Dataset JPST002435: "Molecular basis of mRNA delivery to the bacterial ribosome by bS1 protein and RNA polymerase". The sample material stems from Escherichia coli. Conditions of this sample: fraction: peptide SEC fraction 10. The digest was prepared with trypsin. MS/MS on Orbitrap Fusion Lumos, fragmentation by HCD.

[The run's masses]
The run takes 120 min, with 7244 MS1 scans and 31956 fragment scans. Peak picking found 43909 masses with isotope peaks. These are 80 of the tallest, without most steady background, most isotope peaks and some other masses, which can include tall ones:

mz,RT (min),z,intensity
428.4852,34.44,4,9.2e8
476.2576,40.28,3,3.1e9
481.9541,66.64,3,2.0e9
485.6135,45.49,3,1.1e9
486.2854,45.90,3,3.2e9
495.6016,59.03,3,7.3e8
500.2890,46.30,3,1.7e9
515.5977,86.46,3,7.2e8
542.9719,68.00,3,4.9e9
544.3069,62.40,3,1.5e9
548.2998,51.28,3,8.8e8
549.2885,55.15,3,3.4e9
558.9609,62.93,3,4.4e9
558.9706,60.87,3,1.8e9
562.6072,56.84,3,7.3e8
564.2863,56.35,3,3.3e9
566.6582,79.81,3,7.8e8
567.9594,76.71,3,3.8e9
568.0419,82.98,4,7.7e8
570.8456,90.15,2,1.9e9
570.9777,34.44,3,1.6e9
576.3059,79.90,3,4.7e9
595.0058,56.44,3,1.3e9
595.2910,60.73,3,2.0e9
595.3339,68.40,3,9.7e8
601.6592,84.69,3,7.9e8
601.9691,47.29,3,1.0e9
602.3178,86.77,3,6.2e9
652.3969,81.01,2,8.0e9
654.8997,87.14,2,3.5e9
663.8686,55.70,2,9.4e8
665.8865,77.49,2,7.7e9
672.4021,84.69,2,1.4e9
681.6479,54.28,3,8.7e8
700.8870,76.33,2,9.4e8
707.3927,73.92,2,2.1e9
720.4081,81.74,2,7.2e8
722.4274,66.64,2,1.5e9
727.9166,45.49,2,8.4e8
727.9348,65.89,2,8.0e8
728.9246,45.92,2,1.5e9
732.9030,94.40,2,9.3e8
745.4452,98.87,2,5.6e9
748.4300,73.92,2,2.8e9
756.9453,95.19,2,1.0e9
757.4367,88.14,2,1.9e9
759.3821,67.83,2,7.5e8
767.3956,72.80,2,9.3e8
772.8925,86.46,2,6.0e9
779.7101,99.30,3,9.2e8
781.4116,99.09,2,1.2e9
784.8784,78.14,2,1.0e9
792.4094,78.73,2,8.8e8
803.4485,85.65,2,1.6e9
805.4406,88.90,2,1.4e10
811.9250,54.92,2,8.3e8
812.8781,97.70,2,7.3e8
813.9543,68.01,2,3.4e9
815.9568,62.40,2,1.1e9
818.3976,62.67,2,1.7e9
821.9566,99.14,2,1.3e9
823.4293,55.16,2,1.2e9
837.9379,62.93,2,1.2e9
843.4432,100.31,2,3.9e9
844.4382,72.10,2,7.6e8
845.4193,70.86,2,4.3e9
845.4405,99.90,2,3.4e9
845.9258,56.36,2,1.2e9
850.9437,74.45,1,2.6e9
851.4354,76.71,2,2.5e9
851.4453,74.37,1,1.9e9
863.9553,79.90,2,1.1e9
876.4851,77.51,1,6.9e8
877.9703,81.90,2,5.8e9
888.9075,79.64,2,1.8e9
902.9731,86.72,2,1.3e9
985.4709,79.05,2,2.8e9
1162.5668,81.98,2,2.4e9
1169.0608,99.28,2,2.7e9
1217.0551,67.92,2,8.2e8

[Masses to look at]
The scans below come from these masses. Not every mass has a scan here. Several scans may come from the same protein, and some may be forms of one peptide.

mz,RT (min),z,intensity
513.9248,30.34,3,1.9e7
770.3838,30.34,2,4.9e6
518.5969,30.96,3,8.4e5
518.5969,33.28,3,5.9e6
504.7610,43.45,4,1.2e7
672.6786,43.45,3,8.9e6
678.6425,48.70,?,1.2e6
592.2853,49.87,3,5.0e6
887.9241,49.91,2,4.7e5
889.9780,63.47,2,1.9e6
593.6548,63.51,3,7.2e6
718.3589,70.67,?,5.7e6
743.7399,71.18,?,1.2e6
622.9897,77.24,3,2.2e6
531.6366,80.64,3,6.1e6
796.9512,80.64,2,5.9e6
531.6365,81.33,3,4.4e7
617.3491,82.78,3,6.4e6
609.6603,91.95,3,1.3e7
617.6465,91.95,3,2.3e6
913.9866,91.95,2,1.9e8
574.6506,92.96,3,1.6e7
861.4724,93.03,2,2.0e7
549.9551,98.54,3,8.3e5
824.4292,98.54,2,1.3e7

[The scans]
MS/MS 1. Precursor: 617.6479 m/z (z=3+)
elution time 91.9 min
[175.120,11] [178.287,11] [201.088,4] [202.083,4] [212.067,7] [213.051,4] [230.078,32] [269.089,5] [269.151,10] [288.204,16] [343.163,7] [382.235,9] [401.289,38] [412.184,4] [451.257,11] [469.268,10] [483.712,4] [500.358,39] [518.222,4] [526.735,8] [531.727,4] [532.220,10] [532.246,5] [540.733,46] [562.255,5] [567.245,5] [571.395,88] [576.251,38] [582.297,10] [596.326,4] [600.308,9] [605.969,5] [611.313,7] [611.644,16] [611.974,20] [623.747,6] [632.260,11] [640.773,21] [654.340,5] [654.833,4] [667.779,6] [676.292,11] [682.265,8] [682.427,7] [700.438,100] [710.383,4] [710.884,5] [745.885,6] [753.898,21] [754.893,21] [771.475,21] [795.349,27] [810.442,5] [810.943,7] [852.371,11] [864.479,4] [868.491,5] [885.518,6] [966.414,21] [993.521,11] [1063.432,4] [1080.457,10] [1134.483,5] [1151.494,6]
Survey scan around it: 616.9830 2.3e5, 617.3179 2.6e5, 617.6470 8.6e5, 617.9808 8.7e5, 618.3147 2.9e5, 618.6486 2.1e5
Assigned peaks:
y1 +R 175.12
y2 +L 288.20
y3 +I 401.29
y4 +V 500.36
y5 +A 571.40
y6 +E 700.44
y7 +A 771.48
y8 +N 885.52
y12++ 654.83
y14++ +SL 754.89
b2 +DN 230.08
b3 +I 343.16
b6 +SLD[Cation:Al] 682.27
b7 +L 795.35
b8 +G 852.37
b9 +N 966.41
b10 +N 1080.46
b11 +A 1151.49
y6-H2O 682.43
y8-NH3 868.49
y14-H2O++ 745.89
b2-H2O 212.07
b2-NH3 213.05
b4-H2O 412.18
b10-NH3 1063.43
a2 202.08
precursor-H2O+++ 611.64
precursor-NH3+++ 611.97
int(AE) 201.09
Peptide: DNISLDLGNNAEAVILR and an aluminium ion in place of three protons (+23.958 Da), position not fixed by the fragments 90%

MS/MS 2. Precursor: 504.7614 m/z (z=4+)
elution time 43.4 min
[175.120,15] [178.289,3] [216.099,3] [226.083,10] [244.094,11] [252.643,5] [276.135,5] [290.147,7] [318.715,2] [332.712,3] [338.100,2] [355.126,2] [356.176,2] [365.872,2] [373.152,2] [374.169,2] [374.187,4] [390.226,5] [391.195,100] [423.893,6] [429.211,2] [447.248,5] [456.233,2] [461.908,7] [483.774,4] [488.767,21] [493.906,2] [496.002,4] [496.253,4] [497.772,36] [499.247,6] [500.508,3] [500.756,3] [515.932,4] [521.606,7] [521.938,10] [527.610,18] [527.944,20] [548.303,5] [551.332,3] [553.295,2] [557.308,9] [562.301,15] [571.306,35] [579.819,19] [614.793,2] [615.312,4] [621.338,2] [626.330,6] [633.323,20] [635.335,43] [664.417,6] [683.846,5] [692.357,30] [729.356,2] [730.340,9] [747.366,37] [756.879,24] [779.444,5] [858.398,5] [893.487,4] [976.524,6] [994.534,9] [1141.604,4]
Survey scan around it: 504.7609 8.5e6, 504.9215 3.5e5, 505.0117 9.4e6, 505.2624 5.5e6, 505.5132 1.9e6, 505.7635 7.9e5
Assigned peaks:
y1 +R 175.12
y2 +D 290.15
y3 +T 391.20
y4++ +I 252.64
y5 +E 633.32
y6 +N 747.37
y6++ 374.19
b5 551.33
b6 +I 664.42
b6++ 332.71
b7 +D 779.44
b7++ 390.23
b9 +GG 893.49
b9++ 447.25
b10 +T 994.53
b10++ 497.77
b11 +F 1141.60
b11++ 571.31
b12++ +Q 635.34
b12+++ 423.89
b13++ +N 692.36
b13+++ 461.91
b14++ +E 756.88
y3-NH3 374.17
y5-H2O 615.31
y6-H2O 729.36
y6-NH3 730.34
y7-NH3 858.40
y7-H2O++ 429.21
b10-H2O 976.52
b10-H2O++ 488.77
b11-H2O++ 562.30
b12-H2O++ 626.33
b13-NH3++ 683.85
precursor-NH3++++ 500.51
int(GGT) 216.10
int(NE-H2O) 226.08
int(NE) 244.09
int(FQ) 276.14
precursor-NH3++++ isotope 500.76
Peptide: IKHTAIDGGTFQNEITDR 99%

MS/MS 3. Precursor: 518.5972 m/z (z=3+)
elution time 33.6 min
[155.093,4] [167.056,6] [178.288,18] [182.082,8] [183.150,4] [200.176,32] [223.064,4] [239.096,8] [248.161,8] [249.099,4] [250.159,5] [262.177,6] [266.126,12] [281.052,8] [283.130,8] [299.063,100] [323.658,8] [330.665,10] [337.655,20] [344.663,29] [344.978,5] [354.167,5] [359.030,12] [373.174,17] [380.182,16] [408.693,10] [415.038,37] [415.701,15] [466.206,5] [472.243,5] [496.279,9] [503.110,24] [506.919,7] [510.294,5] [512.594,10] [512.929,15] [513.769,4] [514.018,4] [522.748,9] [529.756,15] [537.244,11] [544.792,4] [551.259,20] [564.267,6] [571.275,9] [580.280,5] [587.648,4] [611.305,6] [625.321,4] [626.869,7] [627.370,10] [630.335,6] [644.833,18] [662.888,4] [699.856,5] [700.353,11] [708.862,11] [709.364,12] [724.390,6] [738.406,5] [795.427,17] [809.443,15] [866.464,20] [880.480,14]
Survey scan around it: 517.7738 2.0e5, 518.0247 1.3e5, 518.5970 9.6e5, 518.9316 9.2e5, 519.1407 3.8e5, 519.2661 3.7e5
Assigned peaks: no assignments
Peptide: no peptide assigned

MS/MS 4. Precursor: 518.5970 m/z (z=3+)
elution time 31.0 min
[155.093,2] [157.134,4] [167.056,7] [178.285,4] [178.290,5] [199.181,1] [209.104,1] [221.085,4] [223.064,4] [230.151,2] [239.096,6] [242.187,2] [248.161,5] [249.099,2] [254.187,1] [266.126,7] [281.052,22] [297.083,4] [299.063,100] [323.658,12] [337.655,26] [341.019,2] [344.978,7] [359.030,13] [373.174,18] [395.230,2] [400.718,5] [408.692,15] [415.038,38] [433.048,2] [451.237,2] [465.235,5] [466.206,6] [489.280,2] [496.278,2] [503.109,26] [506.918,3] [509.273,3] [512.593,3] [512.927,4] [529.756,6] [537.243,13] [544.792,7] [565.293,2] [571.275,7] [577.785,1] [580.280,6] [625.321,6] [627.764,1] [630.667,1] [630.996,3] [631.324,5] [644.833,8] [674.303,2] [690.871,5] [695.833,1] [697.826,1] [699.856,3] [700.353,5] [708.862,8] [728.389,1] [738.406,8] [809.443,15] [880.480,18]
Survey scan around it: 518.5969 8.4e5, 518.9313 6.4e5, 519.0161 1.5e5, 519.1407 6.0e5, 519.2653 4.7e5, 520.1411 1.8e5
Assigned peaks: no assignments
Peptide: no reliable match

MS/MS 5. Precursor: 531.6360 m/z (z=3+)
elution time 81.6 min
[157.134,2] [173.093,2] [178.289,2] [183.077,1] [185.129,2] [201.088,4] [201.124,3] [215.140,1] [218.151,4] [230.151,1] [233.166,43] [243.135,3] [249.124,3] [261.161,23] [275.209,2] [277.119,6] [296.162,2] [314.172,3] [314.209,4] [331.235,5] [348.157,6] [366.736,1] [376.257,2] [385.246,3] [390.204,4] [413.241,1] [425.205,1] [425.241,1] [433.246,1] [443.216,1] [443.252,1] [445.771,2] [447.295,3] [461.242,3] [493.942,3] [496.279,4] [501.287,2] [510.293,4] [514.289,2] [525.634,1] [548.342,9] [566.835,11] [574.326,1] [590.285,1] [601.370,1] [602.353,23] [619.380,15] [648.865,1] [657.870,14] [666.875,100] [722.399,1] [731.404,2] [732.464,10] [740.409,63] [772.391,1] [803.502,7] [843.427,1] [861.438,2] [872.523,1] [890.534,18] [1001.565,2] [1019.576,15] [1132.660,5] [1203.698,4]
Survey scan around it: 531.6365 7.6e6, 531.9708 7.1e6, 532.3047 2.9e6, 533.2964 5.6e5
Assigned peaks:
y2 +KK 275.21
y3 +T 376.26
y4 +A 447.30
y5 +T 548.34
y6 +A 619.38
y7 +L 732.46
y7++ 366.74
y8 +A 803.50
y9 +S 890.53
y9++ 445.77
y10 +E 1019.58
y10++ 510.29
y11 +L 1132.66
y11++ 566.84
y12 +A 1203.70
y12++ 602.35
y13++ +E 666.88
y14++ +F 740.41
y14+++ 493.94
b2 +IF 261.16
b3 +E 390.20
b4 +A 461.24
b5 +L 574.33
b8 +ESA 861.44
y6-H2O 601.37
y9-H2O 872.52
y10-H2O 1001.57
y10-H2O++ 501.29
y13-H2O++ 657.87
y14-H2O++ 731.40
b7-H2O 772.39
b8-H2O 843.43
a2 233.17
a4 433.25
precursor-H2O+++ 525.63
int(AL-CO) 157.13
int(AT) 173.09
int(EA-H2O) 183.08
int(AL) 185.13
int(EA) 201.09
int(LE-CO) 215.14
int(TK) 230.15
int(LE) 243.14
int(FE-CO) 249.12
int(FE) 277.12
int(EAL-H2O) 296.16
int(EAL) 314.17
int(FEA) 348.16
int(EALE) 443.22
Peptide: IFEALESALATATKK 99%

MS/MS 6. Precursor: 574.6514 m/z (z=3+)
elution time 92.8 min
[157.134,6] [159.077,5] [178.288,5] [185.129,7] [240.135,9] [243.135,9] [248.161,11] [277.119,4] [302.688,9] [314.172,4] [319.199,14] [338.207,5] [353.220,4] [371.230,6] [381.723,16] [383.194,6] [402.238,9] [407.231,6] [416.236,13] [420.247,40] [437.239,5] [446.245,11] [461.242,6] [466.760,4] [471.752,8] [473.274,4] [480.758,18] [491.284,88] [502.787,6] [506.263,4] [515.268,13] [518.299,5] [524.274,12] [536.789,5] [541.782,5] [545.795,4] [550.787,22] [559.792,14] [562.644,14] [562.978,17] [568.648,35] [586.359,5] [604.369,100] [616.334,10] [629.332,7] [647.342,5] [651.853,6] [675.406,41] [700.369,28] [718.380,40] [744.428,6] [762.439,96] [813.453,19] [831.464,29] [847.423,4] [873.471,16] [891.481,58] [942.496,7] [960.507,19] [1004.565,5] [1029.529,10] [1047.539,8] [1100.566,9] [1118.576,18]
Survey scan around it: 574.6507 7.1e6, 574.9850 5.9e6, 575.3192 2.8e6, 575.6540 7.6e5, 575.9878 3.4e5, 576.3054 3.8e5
Assigned peaks:
y2 +TK 248.16
y3 +A 319.20
y4 +T 420.25
y5 +A 491.28
y6 +L 604.37
y6++ 302.69
y7 +A 675.41
y7++ 338.21
y8 +S 762.44
y8++ 381.72
y9 +E 891.48
y9++ 446.25
y10 +L 1004.57
y10++ 502.79
b3 +EKI 371.23
b4 +F 518.30
b5 +E 647.34
b6 +A 718.38
b7 +L 831.46
b7++ 416.24
b8 +E 960.51
b8++ 480.76
b9 +S 1047.54
b9++ 524.27
b10 +A 1118.58
b10++ 559.79
b11++ +L 616.33
b12++ +A 651.85
y4-H2O 402.24
y5-H2O 473.27
y6-H2O 586.36
y8-H2O 744.43
y9-H2O 873.47
y9-H2O++ 437.24
b2-H2O 240.14
b3-H2O 353.22
b5-H2O 629.33
b6-H2O 700.37
b7-H2O 813.45
b7-H2O++ 407.23
b8-H2O 942.50
b8-H2O++ 471.75
b9-H2O 1029.53
b9-H2O++ 515.27
b10-H2O 1100.57
b10-H2O++ 550.79
precursor-H2O+++ 568.65
int(AL-CO) 157.13
int(SA) 159.08
int(AL) 185.13
int(LE) 243.14
int(FE) 277.12
int(EAL) 314.17
int(IFEA) 461.24
Peptide: EKIFEALESALATATK 99%

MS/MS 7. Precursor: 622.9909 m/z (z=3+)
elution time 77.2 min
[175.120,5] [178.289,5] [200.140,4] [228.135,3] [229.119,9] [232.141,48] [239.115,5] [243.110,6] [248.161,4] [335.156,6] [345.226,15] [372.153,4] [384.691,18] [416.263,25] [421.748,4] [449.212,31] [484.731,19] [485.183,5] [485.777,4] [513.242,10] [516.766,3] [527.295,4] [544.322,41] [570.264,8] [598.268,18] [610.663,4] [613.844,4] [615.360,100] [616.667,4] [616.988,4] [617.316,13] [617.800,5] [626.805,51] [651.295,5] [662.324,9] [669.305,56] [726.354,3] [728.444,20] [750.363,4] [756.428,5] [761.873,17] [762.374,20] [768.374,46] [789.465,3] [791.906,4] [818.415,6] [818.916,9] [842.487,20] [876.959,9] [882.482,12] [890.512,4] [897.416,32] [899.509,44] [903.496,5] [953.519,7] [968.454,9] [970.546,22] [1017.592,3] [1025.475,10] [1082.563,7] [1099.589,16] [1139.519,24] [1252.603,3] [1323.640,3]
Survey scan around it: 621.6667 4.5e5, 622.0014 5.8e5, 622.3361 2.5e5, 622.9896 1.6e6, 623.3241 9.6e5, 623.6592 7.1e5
Assigned peaks:
y1 +R 175.12
y2 +G 232.14
y3 +I 345.23
y4 +A 416.26
y5 +Q 544.32
y6 +A 615.36
y7 +L 728.44
y8 +N 842.49
y8++ 421.75
y9 +G 899.51
y10 +A 970.55
y10++ 485.78
y11 +E 1099.59
b2 +HT 239.12
b4 +MD 485.18
b5 +I 598.27
b6 +A 669.31
b6++ 335.16
b7 +V 768.37
b7++ 384.69
b8 +E 897.42
b8++ 449.21
b9 +A 968.45
b9++ 484.73
b10 +G 1025.48
b10++ 513.24
b11 +N 1139.52
b11++ 570.26
b12 +L 1252.60
b12++ 626.81
b13 +A 1323.64
b13++ 662.32
b14++ +Q 726.35
b15++ +A 761.87
b16++ +I 818.42
y5-NH3 527.30
y9-NH3 882.48
y10-NH3 953.52
y11-NH3 1082.56
b6-H2O 651.30
b7-H2O 750.36
b12-H2O++ 617.80
precursor-H2O+++ 616.99
precursor-NH3+++ 617.32
int(NL-CO) 200.14
int(NL) 228.14
int(DI) 229.12
int(AGN) 243.11
int(EAGN) 372.15
b15++ isotope 762.37
b16++ isotope 818.92
Peptide: HTMDIAVEAGNLAQAIGR 99%

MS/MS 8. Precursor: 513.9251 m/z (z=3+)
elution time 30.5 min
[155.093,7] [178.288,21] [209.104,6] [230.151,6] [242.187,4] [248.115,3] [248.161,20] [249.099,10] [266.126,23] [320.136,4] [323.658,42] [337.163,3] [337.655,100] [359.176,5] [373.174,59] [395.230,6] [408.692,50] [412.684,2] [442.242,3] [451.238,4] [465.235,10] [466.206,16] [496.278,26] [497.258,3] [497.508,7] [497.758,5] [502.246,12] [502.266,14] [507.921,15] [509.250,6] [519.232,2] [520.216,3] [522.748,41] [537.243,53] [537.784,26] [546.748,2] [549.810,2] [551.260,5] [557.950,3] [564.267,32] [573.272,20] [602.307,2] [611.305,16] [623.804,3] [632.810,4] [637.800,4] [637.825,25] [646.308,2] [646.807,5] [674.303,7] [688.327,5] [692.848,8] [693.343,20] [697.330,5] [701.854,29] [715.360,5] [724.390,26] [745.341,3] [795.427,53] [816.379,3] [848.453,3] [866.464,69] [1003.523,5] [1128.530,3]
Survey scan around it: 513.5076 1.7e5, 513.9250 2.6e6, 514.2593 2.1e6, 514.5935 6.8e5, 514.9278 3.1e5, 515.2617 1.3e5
Assigned peaks:
y2 +TK 248.16
y3 +F 395.23
y4 +T 496.28
y5 +D 611.31
y6 +I 724.39
y7 +A 795.43
y8 +A 866.46
y9 +H 1003.52
y9++ 502.27
y10++ +A 537.78
y11++ +E 602.31
y12++ +A 637.83
y13++ +Q 701.85
b2 +HQ 266.13
b3 +A 337.16
b4 +E 466.21
b5 +A 537.24
b6 +H 674.30
b6++ 337.66
b7 +A 745.34
b7++ 373.17
b8 +A 816.38
b8++ 408.69
b9++ +I 465.24
b10++ +D 522.75
b11++ +T 573.27
b12++ +F 646.81
b13++ +T 697.33
y2-H2O 230.15
y8-H2O 848.45
y13-H2O++ 692.85
y13-NH3++ 693.34
b2-H2O 248.12
b2-NH3 249.10
b3-NH3 320.14
b5-H2O 519.23
b5-NH3 520.22
b11-H2O++ 564.27
b12-H2O++ 637.80
b13-H2O++ 688.33
a5 509.25
a6 646.31
precursor-H2O+++ 507.92
int(AH) 209.10
Peptide: HQAEAHAAIDTFTK 99%

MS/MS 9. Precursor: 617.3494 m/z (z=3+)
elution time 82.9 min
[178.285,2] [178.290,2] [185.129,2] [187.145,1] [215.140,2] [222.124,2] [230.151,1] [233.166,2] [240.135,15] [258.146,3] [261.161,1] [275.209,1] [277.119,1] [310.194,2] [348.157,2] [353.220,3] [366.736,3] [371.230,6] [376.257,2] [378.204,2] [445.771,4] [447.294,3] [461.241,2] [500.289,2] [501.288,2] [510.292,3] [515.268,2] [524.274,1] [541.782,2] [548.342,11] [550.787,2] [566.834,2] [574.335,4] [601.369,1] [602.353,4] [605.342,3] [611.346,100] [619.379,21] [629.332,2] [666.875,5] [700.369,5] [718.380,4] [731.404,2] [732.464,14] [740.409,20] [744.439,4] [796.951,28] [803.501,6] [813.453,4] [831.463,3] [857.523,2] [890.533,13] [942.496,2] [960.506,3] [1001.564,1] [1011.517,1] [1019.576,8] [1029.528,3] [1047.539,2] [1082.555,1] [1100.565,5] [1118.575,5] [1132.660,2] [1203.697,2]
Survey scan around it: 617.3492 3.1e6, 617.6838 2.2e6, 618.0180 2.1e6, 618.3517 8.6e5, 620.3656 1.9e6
Compared with scan 6, the neutral mass is about 128.09 Da heavier. Shared peaks include that scan's b3, b6, b7, b8, b9, b9++ and b10. Moved by the same mass: that scan's y2 to 376.26 (y3 here), y3 to 447.29 (y4 here), y4 to 548.34 (y5 here), y5 to 619.38 (y6 here), y6 to 732.46 (y7 here).
Assigned peaks:
y2 +KK 275.21
y3 +T 376.26
y4 +A 447.29
y5 +T 548.34
y6 +A 619.38
y6++ 310.19
y7 +L 732.46
y7++ 366.74
y8 +A 803.50
y9 +S 890.53
y9++ 445.77
y10 +E 1019.58
y10++ 510.29
y11 +L 1132.66
y11++ 566.83
y12 +A 1203.70
y12++ 602.35
y13++ +E 666.88
y14++ +F 740.41
y15++ +I 796.95
y16+++ +K 574.34
b2 +EK 258.15
b3 +I 371.23
b6 +FEA 718.38
b7 +L 831.46
b8 +E 960.51
b9 +S 1047.54
b9++ 524.27
b10 +A 1118.58
y6-H2O 601.37
y10-H2O 1001.56
y10-H2O++ 501.29
y14-H2O++ 731.40
b2-H2O 240.14
b3-H2O 353.22
b4-H2O 500.29
b5-H2O 629.33
b6-H2O 700.37
b7-H2O 813.45
b8-H2O 942.50
b9-H2O 1029.53
b9-H2O++ 515.27
b10-H2O 1100.57
b10-H2O++ 550.79
a2 230.15
precursor-H2O+++ 611.35
int(AL) 185.13
int(IF-CO) 233.17
int(IF) 261.16
int(FE) 277.12
int(FEA) 348.16
int(IFEA) 461.24
Peptide: EKIFEALESALATATKK 99%

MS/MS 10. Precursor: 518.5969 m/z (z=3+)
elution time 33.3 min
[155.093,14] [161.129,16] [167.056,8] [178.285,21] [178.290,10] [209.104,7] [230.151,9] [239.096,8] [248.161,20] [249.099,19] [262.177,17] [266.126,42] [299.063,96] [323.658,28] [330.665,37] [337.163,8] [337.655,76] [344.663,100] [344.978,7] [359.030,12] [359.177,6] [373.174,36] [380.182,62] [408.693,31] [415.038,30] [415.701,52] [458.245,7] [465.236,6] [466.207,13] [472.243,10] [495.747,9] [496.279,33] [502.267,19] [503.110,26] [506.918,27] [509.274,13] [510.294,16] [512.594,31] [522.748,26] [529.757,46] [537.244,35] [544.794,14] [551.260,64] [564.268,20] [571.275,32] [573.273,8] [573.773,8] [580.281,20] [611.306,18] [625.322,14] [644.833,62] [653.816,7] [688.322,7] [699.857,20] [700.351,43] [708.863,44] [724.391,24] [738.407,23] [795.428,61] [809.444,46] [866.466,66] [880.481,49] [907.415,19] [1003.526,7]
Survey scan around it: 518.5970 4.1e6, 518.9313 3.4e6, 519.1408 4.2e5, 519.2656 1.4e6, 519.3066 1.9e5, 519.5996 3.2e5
Assigned peaks: no assignments
Peptide: not identified

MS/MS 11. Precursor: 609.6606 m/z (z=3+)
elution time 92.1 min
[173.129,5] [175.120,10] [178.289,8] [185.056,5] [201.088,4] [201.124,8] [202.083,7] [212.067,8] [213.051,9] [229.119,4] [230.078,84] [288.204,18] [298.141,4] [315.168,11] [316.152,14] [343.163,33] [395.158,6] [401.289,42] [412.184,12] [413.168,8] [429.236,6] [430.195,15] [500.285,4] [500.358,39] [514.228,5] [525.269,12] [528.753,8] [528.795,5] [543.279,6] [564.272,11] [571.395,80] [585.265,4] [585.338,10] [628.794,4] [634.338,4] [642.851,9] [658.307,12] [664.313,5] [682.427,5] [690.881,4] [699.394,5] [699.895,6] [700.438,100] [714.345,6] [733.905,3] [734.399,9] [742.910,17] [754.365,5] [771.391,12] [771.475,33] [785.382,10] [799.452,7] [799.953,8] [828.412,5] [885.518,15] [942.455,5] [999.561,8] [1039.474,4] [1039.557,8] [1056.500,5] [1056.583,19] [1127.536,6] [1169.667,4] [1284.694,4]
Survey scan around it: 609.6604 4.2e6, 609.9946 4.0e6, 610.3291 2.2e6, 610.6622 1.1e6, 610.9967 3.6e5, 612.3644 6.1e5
Against scan 1, this peptide measures about 23.96 Da lighter. The peaks in common include scan 1's y1, y2, y3, y4, y5, y6, y7 and y8. Shifted by that mass: scan 1's b6 to 658.31, b7 to 771.39, b8 to 828.41, b9 to 942.46, b10 to 1056.50.
Assigned peaks:
y1 +R 175.12
y2 +L 288.20
y3 +I 401.29
y4 +V 500.36
y5 +A 571.40
y6 +E 700.44
y7 +A 771.48
y8 +N 885.52
y9 +N 999.56
y9++ 500.29
y10 +G 1056.58
y10++ 528.80
y11 +L 1169.67
y11++ 585.34
y12 +D 1284.69
y12++ 642.85
y13++ +L 699.39
y14++ +S 742.91
y15++ +I 799.45
b2 +DN 230.08
b3 +I 343.16
b4 +S 430.20
b5 +L 543.28
b6 +D 658.31
b7 +L 771.39
b8 +G 828.41
b9 +N 942.46
b10 +N 1056.50
b11 +A 1127.54
y6-H2O 682.43
y10-NH3 1039.56
y12-NH3++ 634.34
y13-NH3++ 690.88
y14-H2O++ 733.91
y14-NH3++ 734.40
b2-H2O 212.07
b2-NH3 213.05
b4-H2O 412.18
b4-NH3 413.17
b5-H2O 525.27
b7-NH3 754.37
b10-NH3 1039.47
a2 202.08
a3 315.17
int(IS-CO) 173.13
int(AE) 201.09
int(IS) 201.12
int(LD) 229.12
int(SLD-H2O) 298.14
int(SLD) 316.15
int(ISLD) 429.24
y13++ isotope 699.90
y15++ isotope 799.95
Peptide: DNISLDLGNNAEAVILR 99%

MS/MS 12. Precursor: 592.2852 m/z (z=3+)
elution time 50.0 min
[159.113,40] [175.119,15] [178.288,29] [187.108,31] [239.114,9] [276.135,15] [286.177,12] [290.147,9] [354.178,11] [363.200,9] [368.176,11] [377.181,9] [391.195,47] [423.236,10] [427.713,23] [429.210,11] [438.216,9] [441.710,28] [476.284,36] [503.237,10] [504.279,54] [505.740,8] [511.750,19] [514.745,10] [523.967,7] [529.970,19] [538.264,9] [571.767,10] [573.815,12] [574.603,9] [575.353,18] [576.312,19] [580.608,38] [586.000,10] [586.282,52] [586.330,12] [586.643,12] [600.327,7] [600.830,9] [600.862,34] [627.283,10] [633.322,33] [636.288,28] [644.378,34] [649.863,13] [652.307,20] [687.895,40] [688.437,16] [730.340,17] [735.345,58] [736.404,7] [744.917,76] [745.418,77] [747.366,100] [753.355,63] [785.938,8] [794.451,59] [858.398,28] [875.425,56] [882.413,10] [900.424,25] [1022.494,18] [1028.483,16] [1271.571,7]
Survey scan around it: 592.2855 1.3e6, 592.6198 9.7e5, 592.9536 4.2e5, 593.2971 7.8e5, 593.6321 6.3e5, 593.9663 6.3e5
Compared with scan 2, this peptide measures about 241.18 Da lighter. Recurring here: that scan's y1, y2, y3, y5 and y6. Shifted by that mass, divided by the ion's charge: that scan's b6 to 423.24 (b4 here), b7 to 538.26 (b5 here), b9 to 652.31 (b7 here), b10 to 753.36 (b8 here), b10++ to 377.18 (b8++ here).
Assigned peaks:
y1 +R 175.12
y2 +D 290.15
y3 +T 391.20
y4 +I 504.28
y5 +E 633.32
y6 +N 747.37
y7 +Q 875.43
y7++ 438.22
y8 +F 1022.49
y8++ 511.75
b2 +HT 239.11
b4 +AI 423.24
b5 +D 538.26
b7 +GG 652.31
b8 +T 753.36
b8++ 377.18
b9 +F 900.42
b10 +Q 1028.48
b10++ 514.75
b11++ +N 571.77
b12 +E 1271.57
b12++ 636.29
y6-NH3 730.34
y7-NH3 858.40
y7-H2O++ 429.21
y8-NH3++ 503.24
b8-H2O 735.35
b8-H2O++ 368.18
b9-H2O 882.41
b9-H2O++ 441.71
b10-H2O++ 505.74
b12-H2O++ 627.28
precursor-H2O+++ 586.28
int(FQ) 276.14
int(TAI) 286.18
Peptide: HTAIDGGTFQNEITDR 99%

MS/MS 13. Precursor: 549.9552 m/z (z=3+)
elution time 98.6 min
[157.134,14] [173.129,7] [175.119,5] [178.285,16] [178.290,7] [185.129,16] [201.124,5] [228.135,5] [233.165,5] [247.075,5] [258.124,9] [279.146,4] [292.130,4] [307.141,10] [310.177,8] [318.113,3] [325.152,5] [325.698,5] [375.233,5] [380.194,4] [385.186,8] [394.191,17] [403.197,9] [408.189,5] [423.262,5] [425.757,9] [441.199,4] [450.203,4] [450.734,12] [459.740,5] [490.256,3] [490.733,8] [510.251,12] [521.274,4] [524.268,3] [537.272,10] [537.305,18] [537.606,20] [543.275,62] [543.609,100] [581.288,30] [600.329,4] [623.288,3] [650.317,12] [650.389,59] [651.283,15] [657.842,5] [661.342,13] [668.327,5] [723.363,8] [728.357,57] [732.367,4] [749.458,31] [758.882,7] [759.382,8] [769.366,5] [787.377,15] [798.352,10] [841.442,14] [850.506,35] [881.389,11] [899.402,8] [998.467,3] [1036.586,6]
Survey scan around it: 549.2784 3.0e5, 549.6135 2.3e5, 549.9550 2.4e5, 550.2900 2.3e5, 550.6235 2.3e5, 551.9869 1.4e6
Assigned peaks:
y2 +YK 310.18
y3 +L 423.26
y4 +N 537.31
y5 +L 650.39
y5++ 325.70
y6 +V 749.46
y6++ 375.23
y7 +T 850.51
y7++ 425.76
y12++ 732.37
b2 +LA 185.13
b6 651.28
b7 +F 798.35
b8 +T 899.40
b9 +V 998.47
y9-H2O 1036.59
y10-H2O++ 600.33
y11-H2O++ 657.84
y12-H2O++ 723.36
y13-H2O++ 758.88
b8-H2O 881.39
a2 157.13
a6 623.29
int(AMD) 318.11
y13-H2O++ isotope 759.38
Peptide: LAMDYGFTVLNLYK 99%

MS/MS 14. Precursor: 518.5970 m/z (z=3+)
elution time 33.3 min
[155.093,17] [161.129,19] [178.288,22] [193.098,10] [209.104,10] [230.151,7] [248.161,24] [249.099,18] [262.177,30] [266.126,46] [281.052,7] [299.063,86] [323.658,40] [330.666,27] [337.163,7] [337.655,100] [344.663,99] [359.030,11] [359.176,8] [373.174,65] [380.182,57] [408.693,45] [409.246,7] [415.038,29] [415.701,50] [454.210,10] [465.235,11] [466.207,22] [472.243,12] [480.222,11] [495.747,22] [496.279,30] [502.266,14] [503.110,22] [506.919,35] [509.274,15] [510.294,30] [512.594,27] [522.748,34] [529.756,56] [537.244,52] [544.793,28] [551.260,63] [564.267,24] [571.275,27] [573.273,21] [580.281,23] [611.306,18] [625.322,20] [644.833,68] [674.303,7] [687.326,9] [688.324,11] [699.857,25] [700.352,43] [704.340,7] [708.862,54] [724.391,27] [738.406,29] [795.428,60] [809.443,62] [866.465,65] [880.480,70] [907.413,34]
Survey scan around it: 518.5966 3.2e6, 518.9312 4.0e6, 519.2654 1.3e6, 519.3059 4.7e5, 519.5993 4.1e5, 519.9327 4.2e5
Assigned peaks: no assignments
Peptide: unassigned

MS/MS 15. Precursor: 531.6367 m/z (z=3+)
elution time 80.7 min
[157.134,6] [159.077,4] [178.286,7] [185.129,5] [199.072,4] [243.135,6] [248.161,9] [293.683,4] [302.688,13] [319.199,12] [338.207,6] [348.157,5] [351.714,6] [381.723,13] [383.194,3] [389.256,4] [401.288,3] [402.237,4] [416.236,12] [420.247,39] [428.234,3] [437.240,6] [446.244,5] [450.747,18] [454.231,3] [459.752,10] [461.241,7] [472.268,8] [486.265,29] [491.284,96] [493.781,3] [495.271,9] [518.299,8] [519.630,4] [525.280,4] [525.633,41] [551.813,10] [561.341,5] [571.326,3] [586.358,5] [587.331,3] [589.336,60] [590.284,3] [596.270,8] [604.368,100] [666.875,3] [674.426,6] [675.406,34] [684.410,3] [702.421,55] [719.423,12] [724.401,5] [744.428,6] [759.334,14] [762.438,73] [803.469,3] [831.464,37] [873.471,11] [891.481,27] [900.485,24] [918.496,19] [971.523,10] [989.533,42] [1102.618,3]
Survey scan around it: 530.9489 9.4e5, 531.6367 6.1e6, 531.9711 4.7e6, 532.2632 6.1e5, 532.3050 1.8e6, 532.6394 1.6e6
Against scan 6, the neutral mass is about 129.04 Da lighter. The peaks in common include that scan's y6, y6++, y7, y7++, y8, y8++, y9 and y9++. Moved by the same mass, divided by the ion's charge: that scan's b4 to 389.26 (b3 here), b5 to 518.30 (b4 here), b6 to 589.34 (b5 here), b7 to 702.42 (b6 here), b7++ to 351.71 (b6++ here).
Assigned peaks:
y2 +TK 248.16
y3 +A 319.20
y4 +T 420.25
y5 +A 491.28
y6 +L 604.37
y6++ 302.69
y7 +A 675.41
y7++ 338.21
y8 +S 762.44
y8++ 381.72
y9 +E 891.48
y9++ 446.24
b3 +KIF 389.26
b4 +E 518.30
b5 +A 589.34
b6 +L 702.42
b6++ 351.71
b7 +E 831.46
b7++ 416.24
b8 +S 918.50
b8++ 459.75
b9 +A 989.53
b9++ 495.27
b10 +L 1102.62
b10++ 551.81
b11++ +A 587.33
y4-H2O 402.24
y6-H2O 586.36
y6-H2O++ 293.68
y8-H2O 744.43
y9-H2O 873.47
y9-H2O++ 437.24
y10-H2O++ 493.78
b5-H2O 571.33
b6-H2O 684.41
b8-H2O 900.49
b8-H2O++ 450.75
b9-H2O 971.52
b9-H2O++ 486.27
a5 561.34
a6 674.43
a7 803.47
precursor-H2O+++ 525.63
int(AL-CO) 157.13
int(SA) 159.08
int(AL) 185.13
int(LE) 243.14
int(FEA) 348.16
int(IFEA) 461.24
Peptide: KIFEALESALATATK 99%

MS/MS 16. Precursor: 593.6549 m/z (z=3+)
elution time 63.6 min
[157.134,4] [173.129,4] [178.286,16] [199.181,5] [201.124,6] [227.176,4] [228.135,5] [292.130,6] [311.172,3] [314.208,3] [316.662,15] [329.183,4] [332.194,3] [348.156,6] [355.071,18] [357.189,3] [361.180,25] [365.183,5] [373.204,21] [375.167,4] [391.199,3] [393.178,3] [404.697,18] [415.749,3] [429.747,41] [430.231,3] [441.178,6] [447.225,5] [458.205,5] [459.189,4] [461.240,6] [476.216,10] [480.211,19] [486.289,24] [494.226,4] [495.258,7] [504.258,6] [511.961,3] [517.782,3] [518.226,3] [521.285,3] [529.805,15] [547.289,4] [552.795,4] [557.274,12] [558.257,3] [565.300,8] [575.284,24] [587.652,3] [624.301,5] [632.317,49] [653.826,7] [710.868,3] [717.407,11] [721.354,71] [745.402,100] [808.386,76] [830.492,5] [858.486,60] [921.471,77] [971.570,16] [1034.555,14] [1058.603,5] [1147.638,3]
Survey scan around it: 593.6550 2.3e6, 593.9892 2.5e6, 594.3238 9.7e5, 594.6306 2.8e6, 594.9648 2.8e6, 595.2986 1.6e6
Assigned peaks:
y3 +QGK 332.19
y4 +Y 495.26
y5 +E 624.30
y6 +P 721.35
y6++ 361.18
y7 +S 808.39
y7++ 404.70
y8 +I 921.47
y8++ 461.24
y9 +I 1034.56
y9++ 517.78
y10 +I 1147.64
b3 +RAE 357.19
b4 +F 504.26
b5 +Q 632.32
b5++ 316.66
b6 +I 745.40
b6++ 373.20
b7 +I 858.49
b7++ 429.75
b8 +I 971.57
b8++ 486.29
b9 +S 1058.60
b9++ 529.81
a6 717.41
a7 830.49
precursor-H2O+++ 587.65
int(IS-CO) 173.13
int(II-CO) 199.18
int(IS) 201.12
int(II) 227.18
int(YQ) 292.13
int(IIS) 314.21
int(AEF) 348.16
int(AEFQ) 476.22
int(PEYQ) 518.23
Peptide: RAEFQIIISPEYQGK 99%

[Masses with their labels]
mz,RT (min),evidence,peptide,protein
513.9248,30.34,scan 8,HQAEAHAAIDTFTK,nusA
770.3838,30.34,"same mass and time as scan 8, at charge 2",HQAEAHAAIDTFTK,nusA
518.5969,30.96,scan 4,no label,-
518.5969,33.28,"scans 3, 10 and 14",no label,-
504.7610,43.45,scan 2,IKHTAIDGGTFQNEITDR,ahpF
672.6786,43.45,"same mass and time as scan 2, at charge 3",IKHTAIDGGTFQNEITDR,ahpF
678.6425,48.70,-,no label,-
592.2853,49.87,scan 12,HTAIDGGTFQNEITDR,ahpF
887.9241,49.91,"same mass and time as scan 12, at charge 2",HTAIDGGTFQNEITDR,ahpF
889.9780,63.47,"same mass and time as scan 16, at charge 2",RAEFQIIISPEYQGK,speG
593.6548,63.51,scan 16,RAEFQIIISPEYQGK,speG
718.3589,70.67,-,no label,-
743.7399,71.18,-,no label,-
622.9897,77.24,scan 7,HTMDIAVEAGNLAQAIGR,nusA
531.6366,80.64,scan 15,KIFEALESALATATK,nusA
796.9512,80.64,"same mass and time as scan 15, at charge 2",KIFEALESALATATK,nusA
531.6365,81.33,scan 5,IFEALESALATATKK,nusA
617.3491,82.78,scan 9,EKIFEALESALATATKK,nusA
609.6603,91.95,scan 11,DNISLDLGNNAEAVILR,nusA
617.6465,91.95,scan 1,DNISLDLGNNAEAVILR with an aluminium ion in place of three protons (+23.958 Da); the site is not settled,nusA
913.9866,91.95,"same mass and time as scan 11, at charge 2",DNISLDLGNNAEAVILR,nusA
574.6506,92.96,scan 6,EKIFEALESALATATK,nusA
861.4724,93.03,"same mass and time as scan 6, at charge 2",EKIFEALESALATATK,nusA
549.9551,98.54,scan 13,LAMDYGFTVLNLYK,speG
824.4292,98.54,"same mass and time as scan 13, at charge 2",LAMDYGFTVLNLYK,speG

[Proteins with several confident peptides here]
- Scans 1, 5, 6, 7, 8, 9, 11 and 15: 7 peptides of Transcription termination/antitermination protein NusA (nusA, P0AFF8). These scans cover residues 21-37, 148-164, 303-320 and 348-361 of its 495 residues.
- Scans 2 and 12: 2 peptides of Alkyl hydroperoxide reductase subunit F (ahpF, P35340). These scans cover residues 149-166 of its 521 residues.
- Scans 13 and 16: 2 peptides of Spermidine N(1)-acetyltransferase (speG, P0A952). These scans cover residues 83-97 and 106-119 of its 186 residues.